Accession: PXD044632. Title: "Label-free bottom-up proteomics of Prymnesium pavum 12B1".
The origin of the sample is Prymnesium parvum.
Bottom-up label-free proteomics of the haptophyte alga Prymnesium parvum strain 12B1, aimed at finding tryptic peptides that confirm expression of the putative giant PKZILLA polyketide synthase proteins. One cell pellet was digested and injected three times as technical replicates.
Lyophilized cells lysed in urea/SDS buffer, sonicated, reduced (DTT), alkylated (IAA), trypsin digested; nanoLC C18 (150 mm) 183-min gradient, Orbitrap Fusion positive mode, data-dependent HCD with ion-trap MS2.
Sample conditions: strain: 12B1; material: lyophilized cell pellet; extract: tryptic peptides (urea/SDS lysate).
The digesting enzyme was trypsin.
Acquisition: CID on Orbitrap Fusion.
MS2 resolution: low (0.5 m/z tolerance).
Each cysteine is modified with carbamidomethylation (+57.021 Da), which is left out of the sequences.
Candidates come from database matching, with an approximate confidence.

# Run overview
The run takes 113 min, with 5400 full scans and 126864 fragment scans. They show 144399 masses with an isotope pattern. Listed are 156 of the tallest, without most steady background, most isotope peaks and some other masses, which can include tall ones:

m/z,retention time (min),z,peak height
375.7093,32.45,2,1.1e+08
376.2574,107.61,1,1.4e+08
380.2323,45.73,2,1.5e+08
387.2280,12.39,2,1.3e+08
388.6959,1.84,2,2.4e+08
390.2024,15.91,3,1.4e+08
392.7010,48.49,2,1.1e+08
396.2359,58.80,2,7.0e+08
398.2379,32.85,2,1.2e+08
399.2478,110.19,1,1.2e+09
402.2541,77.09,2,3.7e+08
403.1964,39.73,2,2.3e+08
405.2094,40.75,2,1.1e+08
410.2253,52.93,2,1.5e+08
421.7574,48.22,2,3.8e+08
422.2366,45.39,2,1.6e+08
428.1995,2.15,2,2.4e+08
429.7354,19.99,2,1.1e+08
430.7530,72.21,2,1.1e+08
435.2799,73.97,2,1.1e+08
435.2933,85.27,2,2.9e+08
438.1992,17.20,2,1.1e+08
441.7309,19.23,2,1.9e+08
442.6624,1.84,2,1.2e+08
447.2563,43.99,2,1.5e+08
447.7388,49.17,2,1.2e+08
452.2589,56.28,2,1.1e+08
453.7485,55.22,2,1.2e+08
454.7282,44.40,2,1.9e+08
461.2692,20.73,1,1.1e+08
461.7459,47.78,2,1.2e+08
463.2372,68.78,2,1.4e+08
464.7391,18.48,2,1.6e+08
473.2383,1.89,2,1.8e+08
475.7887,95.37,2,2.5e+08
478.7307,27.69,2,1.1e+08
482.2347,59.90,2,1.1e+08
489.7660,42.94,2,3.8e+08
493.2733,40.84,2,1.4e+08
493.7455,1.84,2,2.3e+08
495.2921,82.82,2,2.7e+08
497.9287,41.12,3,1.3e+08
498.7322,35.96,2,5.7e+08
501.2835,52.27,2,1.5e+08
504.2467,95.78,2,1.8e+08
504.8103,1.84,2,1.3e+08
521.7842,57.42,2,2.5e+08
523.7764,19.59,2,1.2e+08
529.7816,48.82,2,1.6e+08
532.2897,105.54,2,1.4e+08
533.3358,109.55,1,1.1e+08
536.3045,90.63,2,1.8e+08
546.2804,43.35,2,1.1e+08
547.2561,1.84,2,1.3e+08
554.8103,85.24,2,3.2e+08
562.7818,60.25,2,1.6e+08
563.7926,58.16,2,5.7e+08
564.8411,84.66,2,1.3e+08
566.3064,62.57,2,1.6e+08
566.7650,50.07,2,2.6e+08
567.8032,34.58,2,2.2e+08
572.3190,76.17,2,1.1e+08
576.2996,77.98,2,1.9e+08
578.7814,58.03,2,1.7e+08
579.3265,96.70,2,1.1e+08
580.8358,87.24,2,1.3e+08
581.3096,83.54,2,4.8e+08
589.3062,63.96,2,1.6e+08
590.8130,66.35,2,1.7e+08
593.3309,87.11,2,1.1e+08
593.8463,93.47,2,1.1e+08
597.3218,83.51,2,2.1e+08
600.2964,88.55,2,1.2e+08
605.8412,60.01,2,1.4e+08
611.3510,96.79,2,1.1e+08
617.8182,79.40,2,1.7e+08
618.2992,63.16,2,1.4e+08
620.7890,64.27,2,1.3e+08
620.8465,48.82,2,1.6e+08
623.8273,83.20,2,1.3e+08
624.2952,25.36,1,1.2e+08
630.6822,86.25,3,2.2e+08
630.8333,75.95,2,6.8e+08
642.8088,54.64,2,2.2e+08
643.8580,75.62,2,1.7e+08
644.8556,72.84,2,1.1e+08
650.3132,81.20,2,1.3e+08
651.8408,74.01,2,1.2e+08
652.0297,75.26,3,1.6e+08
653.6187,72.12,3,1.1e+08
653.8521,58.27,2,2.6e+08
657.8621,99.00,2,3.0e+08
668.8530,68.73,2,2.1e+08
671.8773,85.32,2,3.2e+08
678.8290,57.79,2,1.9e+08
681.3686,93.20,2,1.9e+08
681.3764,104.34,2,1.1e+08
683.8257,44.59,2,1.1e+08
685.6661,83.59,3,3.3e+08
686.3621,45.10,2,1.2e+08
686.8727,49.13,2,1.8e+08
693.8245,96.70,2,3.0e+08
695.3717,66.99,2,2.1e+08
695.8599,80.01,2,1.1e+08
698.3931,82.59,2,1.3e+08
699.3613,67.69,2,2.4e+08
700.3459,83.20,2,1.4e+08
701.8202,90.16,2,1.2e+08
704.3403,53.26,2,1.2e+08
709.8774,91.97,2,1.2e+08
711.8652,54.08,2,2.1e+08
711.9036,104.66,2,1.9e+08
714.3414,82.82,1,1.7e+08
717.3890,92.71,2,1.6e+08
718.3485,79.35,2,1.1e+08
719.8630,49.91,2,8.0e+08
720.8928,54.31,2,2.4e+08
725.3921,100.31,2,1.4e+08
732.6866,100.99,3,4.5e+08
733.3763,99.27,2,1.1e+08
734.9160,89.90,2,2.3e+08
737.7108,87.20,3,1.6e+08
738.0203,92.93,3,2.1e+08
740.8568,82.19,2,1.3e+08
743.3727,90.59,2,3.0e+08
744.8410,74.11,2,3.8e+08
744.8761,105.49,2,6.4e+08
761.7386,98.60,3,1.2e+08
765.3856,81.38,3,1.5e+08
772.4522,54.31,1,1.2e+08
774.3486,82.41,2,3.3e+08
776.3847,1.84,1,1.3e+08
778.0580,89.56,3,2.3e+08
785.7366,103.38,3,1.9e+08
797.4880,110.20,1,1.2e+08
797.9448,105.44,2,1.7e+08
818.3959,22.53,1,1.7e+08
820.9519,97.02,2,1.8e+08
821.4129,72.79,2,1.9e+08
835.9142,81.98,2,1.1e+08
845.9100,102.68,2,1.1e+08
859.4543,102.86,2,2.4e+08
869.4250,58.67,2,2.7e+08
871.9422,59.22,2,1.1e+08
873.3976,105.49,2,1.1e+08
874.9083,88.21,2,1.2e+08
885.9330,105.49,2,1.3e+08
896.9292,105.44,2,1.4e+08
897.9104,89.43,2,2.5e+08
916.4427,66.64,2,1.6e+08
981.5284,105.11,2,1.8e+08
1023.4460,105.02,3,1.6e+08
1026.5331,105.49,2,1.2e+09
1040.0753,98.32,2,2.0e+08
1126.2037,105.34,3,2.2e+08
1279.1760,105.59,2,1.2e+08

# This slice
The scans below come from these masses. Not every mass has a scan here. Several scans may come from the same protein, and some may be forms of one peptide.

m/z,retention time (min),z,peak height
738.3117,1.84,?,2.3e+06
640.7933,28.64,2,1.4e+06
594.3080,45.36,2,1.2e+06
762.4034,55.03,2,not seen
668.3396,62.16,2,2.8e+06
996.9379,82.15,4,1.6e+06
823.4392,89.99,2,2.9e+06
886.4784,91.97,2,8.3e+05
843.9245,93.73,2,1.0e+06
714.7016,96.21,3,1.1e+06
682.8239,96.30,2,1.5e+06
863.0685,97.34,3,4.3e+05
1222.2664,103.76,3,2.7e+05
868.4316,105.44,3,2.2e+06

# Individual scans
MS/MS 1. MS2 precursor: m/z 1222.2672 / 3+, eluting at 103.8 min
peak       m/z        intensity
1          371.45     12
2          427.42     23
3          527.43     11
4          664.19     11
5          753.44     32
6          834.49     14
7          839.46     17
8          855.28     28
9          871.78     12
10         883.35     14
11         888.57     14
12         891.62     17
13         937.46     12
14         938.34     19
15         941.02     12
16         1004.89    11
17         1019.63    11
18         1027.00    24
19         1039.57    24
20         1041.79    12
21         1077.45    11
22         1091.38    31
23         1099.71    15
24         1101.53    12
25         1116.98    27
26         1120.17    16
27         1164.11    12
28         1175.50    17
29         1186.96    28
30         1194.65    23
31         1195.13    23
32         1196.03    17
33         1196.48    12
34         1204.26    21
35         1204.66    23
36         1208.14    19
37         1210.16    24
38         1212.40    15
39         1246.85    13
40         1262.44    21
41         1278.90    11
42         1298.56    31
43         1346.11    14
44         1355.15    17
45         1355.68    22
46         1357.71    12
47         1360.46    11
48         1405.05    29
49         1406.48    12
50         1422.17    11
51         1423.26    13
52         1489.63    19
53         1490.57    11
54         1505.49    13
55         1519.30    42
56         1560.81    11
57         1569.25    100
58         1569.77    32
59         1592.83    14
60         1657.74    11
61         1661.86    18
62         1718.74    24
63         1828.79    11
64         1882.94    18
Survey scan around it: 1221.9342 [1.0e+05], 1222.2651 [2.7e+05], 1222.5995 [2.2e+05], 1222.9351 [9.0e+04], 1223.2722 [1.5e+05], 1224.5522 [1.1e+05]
Top hit: VQDAITNNVLDIEEQTVYINTDTGKDAVNSGQAK selected as M+1
Match confidence: 0.90
Close rivals: n/a
Matched peaks:
527.43: b5
753.44: y15++
839.46: b8-NH3
891.62: y17++
937.46: b9-H2O
941.02: y18++
1120.17: y21++
1175.50: y12
1298.56: y24++
1355.15: y25++
1405.05: y26++
1505.49: y15
1569.25: y29++
1718.74: y32++
1882.94: b17

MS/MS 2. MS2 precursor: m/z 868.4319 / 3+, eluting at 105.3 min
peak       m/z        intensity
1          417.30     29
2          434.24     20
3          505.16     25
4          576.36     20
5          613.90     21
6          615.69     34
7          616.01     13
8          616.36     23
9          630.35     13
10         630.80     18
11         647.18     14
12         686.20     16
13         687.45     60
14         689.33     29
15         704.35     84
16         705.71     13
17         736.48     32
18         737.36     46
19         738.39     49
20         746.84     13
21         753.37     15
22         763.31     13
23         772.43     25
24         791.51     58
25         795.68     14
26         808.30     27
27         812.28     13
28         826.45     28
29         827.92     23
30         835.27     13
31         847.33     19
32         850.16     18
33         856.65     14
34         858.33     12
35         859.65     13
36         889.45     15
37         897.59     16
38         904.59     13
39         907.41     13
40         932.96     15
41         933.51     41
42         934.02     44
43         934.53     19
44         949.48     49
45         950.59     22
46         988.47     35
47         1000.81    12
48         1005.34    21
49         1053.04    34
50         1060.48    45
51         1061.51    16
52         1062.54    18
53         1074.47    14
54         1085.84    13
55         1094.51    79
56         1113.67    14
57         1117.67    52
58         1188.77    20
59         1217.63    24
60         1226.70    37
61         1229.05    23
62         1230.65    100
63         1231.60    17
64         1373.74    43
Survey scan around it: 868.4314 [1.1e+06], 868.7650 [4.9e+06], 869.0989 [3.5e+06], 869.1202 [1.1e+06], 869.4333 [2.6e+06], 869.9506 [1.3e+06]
Top hit: SINPDEAVAYGAAVQGGVLSGAAADATK
Match confidence: 0.90
Close rivals: n/a
Matched peaks:
417.30: y4-NH3
434.24: y4
505.16: y5
576.36: y6
630.35: y7-NH3 or b13++
647.18: y7
704.35: y8
772.43: y18++ or b16++
791.51: y9
826.45: b8
889.45: y20++
897.59: b9
904.59: y10
907.41: b19++
1060.48: y12 or b10
1085.84: b24++
1117.67: y13
1188.77: b12
1229.05: b27++

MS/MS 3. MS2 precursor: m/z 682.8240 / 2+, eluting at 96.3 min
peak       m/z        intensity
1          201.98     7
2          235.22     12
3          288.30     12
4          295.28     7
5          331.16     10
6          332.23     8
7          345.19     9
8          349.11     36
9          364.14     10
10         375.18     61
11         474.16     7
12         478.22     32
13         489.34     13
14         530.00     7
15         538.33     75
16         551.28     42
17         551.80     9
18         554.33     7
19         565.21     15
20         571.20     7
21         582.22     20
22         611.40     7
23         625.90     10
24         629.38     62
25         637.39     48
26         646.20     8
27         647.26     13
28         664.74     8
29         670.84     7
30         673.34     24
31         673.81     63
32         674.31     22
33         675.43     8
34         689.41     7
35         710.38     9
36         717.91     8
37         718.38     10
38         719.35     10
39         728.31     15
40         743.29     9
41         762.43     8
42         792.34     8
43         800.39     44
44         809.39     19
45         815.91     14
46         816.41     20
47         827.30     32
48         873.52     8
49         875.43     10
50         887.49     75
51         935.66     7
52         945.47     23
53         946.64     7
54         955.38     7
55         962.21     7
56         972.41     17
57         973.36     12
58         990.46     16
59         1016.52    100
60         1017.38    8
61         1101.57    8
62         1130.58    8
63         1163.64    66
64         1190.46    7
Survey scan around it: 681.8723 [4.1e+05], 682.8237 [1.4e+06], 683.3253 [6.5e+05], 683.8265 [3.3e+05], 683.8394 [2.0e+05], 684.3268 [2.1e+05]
Top hit: NSFESYVYSLR
Match confidence: 0.99
Close rivals: n/a
Matched peaks:
201.98: b2
288.30: y2
331.16: b3-H2O
349.11: b3
375.18: y3
478.22: b4
538.33: y4
565.21: b5
582.22: y9++
625.90: y10++
637.39: y5
673.81: precursor-H2O++
710.38: b6-H2O
728.31: b6
800.39: y6
809.39: b7-H2O
827.30: b7
887.49: y7
972.41: b8-H2O
973.36: b8-H2O isotope
990.46: b8
1016.52: y8
1017.38: y8 isotope
1163.64: y9
1190.46: b10

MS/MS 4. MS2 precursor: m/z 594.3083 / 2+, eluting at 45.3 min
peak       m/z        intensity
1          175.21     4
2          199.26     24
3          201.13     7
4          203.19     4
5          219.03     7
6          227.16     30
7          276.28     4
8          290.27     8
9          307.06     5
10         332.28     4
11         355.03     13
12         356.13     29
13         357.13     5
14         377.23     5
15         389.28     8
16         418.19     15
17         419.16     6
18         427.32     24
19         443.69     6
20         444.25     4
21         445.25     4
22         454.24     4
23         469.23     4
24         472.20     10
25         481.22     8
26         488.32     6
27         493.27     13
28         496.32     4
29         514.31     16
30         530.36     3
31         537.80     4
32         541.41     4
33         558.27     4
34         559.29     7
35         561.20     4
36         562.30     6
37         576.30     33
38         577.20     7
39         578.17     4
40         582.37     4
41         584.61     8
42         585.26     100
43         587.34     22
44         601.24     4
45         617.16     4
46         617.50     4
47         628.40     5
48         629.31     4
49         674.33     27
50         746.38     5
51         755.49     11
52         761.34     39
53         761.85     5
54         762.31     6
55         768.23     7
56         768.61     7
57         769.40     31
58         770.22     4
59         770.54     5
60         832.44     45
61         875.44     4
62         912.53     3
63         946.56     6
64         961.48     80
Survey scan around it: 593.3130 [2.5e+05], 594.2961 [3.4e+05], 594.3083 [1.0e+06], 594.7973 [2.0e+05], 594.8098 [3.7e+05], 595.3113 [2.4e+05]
Top hit: LLEASSPDVEK
Match confidence: 0.99
Close rivals: n/a
Matched peaks:
199.26: a2
227.16: b2
276.28: y2
356.13: b3
357.13: b3 isotope
427.32: b4
472.20: y4-H2O or y9-H2O++
481.22: y9++
496.32: b5-H2O
514.31: b5
537.80: y10++
585.26: precursor-H2O++
587.34: y5
674.33: y6
761.34: y7
832.44: y8
912.53: b9
961.48: y9

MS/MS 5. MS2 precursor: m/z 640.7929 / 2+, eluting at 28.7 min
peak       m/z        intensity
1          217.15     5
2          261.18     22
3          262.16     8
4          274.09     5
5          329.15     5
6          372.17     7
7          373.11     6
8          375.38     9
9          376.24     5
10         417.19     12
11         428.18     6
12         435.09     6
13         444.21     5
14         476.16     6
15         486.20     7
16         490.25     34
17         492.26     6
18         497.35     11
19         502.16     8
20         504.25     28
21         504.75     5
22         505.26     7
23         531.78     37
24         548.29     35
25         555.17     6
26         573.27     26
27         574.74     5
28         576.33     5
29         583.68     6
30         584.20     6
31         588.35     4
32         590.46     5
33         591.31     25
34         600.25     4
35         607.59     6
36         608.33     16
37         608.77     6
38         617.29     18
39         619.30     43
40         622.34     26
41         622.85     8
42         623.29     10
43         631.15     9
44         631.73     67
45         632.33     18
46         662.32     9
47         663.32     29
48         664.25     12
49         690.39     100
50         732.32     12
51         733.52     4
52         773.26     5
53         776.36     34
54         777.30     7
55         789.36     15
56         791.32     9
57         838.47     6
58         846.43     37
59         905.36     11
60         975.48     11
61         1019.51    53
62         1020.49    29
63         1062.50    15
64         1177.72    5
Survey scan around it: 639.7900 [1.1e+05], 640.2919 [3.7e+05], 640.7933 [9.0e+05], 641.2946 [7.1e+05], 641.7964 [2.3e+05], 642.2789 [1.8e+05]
Top hit: FASEGVAENNSR
Match confidence: 0.99
Close rivals: n/a
Matched peaks:
262.16: y2
376.24: y3
417.19: b4-H2O
435.09: b4
490.25: y4
492.26: b5
531.78: y10++
573.27: b6-H2O
591.31: b6
619.30: y5
631.73: precursor-H2O++
662.32: b7
690.39: y6
789.36: y7
791.32: b8
846.43: y8
905.36: b9
975.48: y9
1019.51: b10
1020.49: b10 isotope
1062.50: y10

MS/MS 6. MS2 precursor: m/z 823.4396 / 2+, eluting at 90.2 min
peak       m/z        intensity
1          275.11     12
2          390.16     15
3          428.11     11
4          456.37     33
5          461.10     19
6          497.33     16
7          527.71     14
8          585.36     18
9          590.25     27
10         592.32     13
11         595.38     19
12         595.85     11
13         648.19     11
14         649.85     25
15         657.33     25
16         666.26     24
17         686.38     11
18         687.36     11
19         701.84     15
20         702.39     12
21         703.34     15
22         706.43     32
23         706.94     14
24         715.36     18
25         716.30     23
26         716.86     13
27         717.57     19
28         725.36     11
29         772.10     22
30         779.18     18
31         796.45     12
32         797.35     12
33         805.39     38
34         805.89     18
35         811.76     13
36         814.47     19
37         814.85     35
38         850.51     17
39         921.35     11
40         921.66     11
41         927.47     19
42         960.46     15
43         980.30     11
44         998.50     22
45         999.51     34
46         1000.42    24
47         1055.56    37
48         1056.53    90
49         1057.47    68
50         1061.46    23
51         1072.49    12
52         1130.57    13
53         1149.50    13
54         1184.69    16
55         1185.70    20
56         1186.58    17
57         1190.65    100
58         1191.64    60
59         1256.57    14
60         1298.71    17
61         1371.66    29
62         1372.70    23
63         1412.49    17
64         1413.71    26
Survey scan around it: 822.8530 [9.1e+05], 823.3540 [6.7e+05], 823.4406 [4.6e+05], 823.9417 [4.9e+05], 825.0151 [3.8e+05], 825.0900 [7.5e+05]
Top hit: VINEPTAAAIAYGLDK
Match confidence: 0.90
Close rivals: n/a
Matched peaks:
456.37: b4
595.38: y5
595.85: y12++
666.26: y6
717.57: y14++
725.36: b7
796.45: b8
814.85: precursor-H2O++
850.51: y8
921.66: y9
1190.65: y12
1191.64: y12 isotope

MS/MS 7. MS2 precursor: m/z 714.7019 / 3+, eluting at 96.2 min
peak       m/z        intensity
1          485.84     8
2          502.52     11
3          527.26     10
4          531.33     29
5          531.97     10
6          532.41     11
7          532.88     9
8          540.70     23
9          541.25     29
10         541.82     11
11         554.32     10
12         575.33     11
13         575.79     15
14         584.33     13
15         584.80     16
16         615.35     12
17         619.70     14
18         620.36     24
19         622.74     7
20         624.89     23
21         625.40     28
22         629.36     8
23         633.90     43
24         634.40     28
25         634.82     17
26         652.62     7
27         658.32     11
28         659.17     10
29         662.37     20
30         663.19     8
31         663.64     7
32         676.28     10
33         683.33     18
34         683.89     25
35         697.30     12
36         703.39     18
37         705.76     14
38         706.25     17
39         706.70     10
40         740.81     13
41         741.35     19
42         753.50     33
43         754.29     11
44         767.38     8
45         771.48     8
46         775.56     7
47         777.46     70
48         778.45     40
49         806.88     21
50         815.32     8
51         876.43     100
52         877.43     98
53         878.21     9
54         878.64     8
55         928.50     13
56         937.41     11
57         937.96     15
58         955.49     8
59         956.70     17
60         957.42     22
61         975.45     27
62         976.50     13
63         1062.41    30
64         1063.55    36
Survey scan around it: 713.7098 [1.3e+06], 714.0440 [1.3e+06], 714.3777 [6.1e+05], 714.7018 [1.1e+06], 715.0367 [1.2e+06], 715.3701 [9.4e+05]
Top hit: LGVQRPDWQSVVDMPSLSK
Match confidence: 0.90
Close rivals: n/a
Matched peaks:
531.33: y5
531.97: y10++ or b9-H2O++
540.70: b9++
554.32: b5
584.33: b10++
633.90: b11++
662.37: y6
663.19: y6 isotope
683.33: b12++
740.81: b13++
777.46: y7
778.45: y7 isotope
876.43: y8
975.45: y9
976.50: y9 isotope

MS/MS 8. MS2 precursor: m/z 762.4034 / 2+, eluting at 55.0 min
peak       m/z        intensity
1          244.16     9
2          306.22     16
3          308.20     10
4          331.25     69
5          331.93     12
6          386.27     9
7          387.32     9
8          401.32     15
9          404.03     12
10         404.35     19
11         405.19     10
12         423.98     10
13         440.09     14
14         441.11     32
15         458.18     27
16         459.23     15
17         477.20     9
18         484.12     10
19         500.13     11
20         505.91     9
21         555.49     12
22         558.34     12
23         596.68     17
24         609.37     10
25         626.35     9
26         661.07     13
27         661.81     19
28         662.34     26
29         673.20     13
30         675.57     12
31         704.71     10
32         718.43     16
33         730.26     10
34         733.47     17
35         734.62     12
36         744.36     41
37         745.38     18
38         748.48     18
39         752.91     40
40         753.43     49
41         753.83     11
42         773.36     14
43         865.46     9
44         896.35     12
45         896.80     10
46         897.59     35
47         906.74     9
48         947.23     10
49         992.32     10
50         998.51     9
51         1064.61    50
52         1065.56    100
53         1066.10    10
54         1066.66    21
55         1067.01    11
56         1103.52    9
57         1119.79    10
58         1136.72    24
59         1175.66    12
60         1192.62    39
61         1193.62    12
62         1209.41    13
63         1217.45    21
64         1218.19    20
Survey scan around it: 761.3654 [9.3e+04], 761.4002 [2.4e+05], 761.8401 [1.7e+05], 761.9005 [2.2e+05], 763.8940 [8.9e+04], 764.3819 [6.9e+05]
Top hit: no peptide assigned

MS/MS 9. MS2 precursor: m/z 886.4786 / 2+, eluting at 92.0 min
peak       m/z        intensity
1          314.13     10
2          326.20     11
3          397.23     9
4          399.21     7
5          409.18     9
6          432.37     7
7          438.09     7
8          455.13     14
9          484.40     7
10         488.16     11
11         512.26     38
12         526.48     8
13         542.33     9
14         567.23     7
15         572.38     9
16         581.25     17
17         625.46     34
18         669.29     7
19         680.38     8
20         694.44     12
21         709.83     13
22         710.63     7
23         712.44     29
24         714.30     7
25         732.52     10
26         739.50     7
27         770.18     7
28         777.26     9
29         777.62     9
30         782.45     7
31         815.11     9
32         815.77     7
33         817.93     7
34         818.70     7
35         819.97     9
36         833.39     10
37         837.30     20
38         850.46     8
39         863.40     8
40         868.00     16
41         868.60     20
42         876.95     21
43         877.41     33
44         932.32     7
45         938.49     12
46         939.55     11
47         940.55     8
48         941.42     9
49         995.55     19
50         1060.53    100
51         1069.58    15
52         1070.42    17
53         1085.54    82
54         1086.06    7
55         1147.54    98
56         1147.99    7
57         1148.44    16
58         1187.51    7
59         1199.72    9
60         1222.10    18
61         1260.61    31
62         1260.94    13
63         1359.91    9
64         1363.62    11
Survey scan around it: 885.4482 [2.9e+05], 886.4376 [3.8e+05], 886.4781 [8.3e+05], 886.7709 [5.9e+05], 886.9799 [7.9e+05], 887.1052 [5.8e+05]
Top hit: VEIAVISPDAPTGIAYR
Match confidence: 0.99
Close rivals: n/a
Matched peaks:
314.13: a3
409.18: y3
484.40: a5
512.26: b5
625.46: b6
680.38: y6
694.44: b7-H2O
712.44: b7
877.41: precursor-H2O++
995.55: b10
1060.53: y10
1147.54: y11
1260.61: y12
1363.62: b14

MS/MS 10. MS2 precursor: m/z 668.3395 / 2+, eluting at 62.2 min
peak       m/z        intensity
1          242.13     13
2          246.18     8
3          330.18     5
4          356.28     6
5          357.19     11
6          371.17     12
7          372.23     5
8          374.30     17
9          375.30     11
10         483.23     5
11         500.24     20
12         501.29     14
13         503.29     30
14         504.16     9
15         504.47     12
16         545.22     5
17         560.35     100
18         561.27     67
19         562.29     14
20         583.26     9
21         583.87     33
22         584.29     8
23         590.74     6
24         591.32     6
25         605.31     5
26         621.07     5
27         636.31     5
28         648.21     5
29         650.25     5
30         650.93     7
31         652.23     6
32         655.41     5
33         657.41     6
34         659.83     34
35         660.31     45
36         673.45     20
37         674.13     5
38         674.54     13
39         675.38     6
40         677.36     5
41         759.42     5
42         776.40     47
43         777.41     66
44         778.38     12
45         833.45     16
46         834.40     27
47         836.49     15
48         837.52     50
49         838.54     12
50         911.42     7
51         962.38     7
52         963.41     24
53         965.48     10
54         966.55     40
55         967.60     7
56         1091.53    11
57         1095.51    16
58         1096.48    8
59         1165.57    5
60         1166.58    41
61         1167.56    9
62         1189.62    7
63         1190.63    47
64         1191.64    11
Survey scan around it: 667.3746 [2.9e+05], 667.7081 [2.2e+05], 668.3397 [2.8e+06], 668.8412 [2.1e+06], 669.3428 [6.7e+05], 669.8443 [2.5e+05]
Top hit: AVAEEYLGEQVK
Match confidence: 0.99
Close rivals: n/a
Matched peaks:
242.13: b3
246.18: y2
356.28: y3-H2O
357.19: y3-NH3
371.17: b4
374.30: y3
500.24: b5
503.29: y4
504.16: y4 isotope
560.35: y5
583.26: y10++
655.41: y6-H2O
659.83: precursor-H2O++
660.31: precursor-NH3++
673.45: y6
759.42: b7-NH3
776.40: b7
833.45: b8
836.49: y7
962.38: b9
965.48: y8
1165.57: y10
1189.62: b11

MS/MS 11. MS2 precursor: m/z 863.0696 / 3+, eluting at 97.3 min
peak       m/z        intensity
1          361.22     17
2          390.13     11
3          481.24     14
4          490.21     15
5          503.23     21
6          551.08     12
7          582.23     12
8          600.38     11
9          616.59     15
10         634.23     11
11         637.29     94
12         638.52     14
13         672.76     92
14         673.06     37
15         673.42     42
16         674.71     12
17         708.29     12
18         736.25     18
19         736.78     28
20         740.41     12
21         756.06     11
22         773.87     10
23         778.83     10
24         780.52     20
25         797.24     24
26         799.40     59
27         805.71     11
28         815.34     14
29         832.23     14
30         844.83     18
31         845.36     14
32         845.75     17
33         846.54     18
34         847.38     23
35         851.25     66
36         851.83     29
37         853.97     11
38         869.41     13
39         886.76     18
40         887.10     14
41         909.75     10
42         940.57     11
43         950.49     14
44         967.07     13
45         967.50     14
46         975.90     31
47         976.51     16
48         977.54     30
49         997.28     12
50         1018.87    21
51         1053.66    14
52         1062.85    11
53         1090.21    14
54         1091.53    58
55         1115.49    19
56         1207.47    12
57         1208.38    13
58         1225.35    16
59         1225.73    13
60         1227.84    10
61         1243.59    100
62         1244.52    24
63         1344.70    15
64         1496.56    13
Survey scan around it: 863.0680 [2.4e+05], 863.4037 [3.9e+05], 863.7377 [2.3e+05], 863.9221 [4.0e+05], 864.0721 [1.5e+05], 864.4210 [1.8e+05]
Top hit: SQTFSTYADNQPGVNIQVFEGER
Match confidence: 0.99
Close rivals: n/a
Matched peaks:
361.22: y3
490.21: y4
634.23: b6-H2O
637.29: y5
672.76: y12++
736.25: y6
736.78: y13++
815.34: b7
847.38: y7-NH3
851.25: y15++
869.41: b8-NH3
887.10: y16++
967.07: b18-H2O++
975.90: b18++
977.54: y8
1053.66: y19-H2O++
1062.85: y19++
1091.53: y9
1115.49: b10
1243.59: b11
1244.52: b11 isotope
1344.70: y12
1496.56: b14

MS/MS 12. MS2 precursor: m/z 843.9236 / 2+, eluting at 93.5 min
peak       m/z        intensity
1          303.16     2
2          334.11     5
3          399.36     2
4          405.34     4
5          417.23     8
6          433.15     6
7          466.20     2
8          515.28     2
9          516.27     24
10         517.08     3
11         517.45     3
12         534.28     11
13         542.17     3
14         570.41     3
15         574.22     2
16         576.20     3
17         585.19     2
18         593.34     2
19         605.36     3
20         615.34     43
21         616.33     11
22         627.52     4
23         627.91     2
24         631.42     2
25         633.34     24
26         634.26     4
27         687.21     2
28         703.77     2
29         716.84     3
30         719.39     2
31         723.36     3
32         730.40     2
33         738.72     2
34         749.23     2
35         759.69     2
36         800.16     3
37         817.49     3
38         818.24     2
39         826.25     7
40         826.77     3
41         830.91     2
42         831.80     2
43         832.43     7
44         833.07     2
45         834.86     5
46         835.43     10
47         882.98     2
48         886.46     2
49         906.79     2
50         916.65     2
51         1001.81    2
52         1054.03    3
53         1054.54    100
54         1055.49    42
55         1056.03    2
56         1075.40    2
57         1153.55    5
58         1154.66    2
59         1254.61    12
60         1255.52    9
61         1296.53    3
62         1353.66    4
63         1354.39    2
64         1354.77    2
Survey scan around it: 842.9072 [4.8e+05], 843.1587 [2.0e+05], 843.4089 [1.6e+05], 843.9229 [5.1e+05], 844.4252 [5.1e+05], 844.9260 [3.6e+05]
Top hit: YAVVTVPAYFSDAQR
Match confidence: 0.99
Close rivals: n/a
Matched peaks:
303.16: y2
334.11: b3
405.34: a4
433.15: b4
516.27: b5-H2O
517.08: b5-H2O isotope
534.28: b5
576.20: y5
605.36: a6
615.34: b6-H2O
616.33: b6-H2O isotope
627.91: y11++
633.34: b6
634.26: b6 isotope
723.36: y6
730.40: b7
834.86: precursor-H2O++
886.46: y7
1054.54: y9
1055.49: y9 isotope
1153.55: y10
1154.66: y10 isotope
1254.61: y11
1255.52: y11 isotope
1353.66: y12

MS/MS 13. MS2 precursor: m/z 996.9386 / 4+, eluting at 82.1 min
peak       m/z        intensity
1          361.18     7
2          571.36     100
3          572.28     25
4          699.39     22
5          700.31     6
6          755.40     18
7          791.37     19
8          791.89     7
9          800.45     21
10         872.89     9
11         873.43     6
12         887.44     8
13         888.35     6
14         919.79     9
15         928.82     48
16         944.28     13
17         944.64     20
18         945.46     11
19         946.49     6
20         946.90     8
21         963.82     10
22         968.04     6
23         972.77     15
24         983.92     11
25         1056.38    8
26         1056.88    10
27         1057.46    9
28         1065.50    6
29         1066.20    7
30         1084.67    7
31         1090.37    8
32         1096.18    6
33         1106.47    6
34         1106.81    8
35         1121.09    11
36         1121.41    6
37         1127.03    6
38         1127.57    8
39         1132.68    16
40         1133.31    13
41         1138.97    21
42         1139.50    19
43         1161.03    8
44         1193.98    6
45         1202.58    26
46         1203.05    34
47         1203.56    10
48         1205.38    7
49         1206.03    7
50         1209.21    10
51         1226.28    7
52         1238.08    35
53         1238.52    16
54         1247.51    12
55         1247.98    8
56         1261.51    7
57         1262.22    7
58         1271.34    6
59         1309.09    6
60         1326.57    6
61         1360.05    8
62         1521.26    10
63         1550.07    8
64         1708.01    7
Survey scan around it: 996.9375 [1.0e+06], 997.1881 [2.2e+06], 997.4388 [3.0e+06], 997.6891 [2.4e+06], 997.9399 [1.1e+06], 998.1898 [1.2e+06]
Top hit: not identified

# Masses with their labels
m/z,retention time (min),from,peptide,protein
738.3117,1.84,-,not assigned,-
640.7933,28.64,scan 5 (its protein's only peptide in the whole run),FASEGVAENNSR,ABC transporter domain-containing protein (A0AB34J2W4) (rests on one peptide)
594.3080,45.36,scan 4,LLEASSPDVEK,NACHT domain-containing protein (A0AB34IIW4)
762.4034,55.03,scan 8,not assigned,-
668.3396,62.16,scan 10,AVAEEYLGEQVK,Uncharacterized protein (A0AB34K8Y4)
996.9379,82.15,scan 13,not assigned,-
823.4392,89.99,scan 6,VINEPTAAAIAYGLDK,Uncharacterized protein (A0AB34K8Y4)
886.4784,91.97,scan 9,VEIAVISPDAPTGIAYR,NACHT domain-containing protein (A0AB34IIW4)
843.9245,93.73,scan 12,YAVVTVPAYFSDAQR,Uncharacterized protein (A0AB34K8Y4)
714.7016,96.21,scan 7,LGVQRPDWQSVVDMPSLSK,NACHT domain-containing protein (A0AB34IIW4)
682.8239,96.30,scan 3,NSFESYVYSLR,Uncharacterized protein (A0AB34K8Y4)
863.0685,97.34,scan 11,SQTFSTYADNQPGVNIQVFEGER,Uncharacterized protein (A0AB34K8Y4)
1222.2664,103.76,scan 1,VQDAITNNVLDIEEQTVYINTDTGKDAVNSGQAK selected as M+1,NACHT domain-containing protein (A0AB34IIW4)
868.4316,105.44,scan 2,SINPDEAVAYGAAVQGGVLSGAAADATK,Uncharacterized protein (A0AB34K8Y4)

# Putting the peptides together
- Scans 1, 4, 7 and 9: 4 peptides of NACHT domain-containing protein (AB1Y20_011556, A0AB34IIW4). These scans cover residues 22-38, 213-265 and 1113-1123 of its 1236 residues.
- Scans 2, 3, 6, 10, 11 and 12: 6 peptides of Uncharacterized protein (AB1Y20_001834, A0AB34K8Y4). These scans cover residues 207-233, 250-265, 440-467, 503-525 and 618-628 of its 712 residues.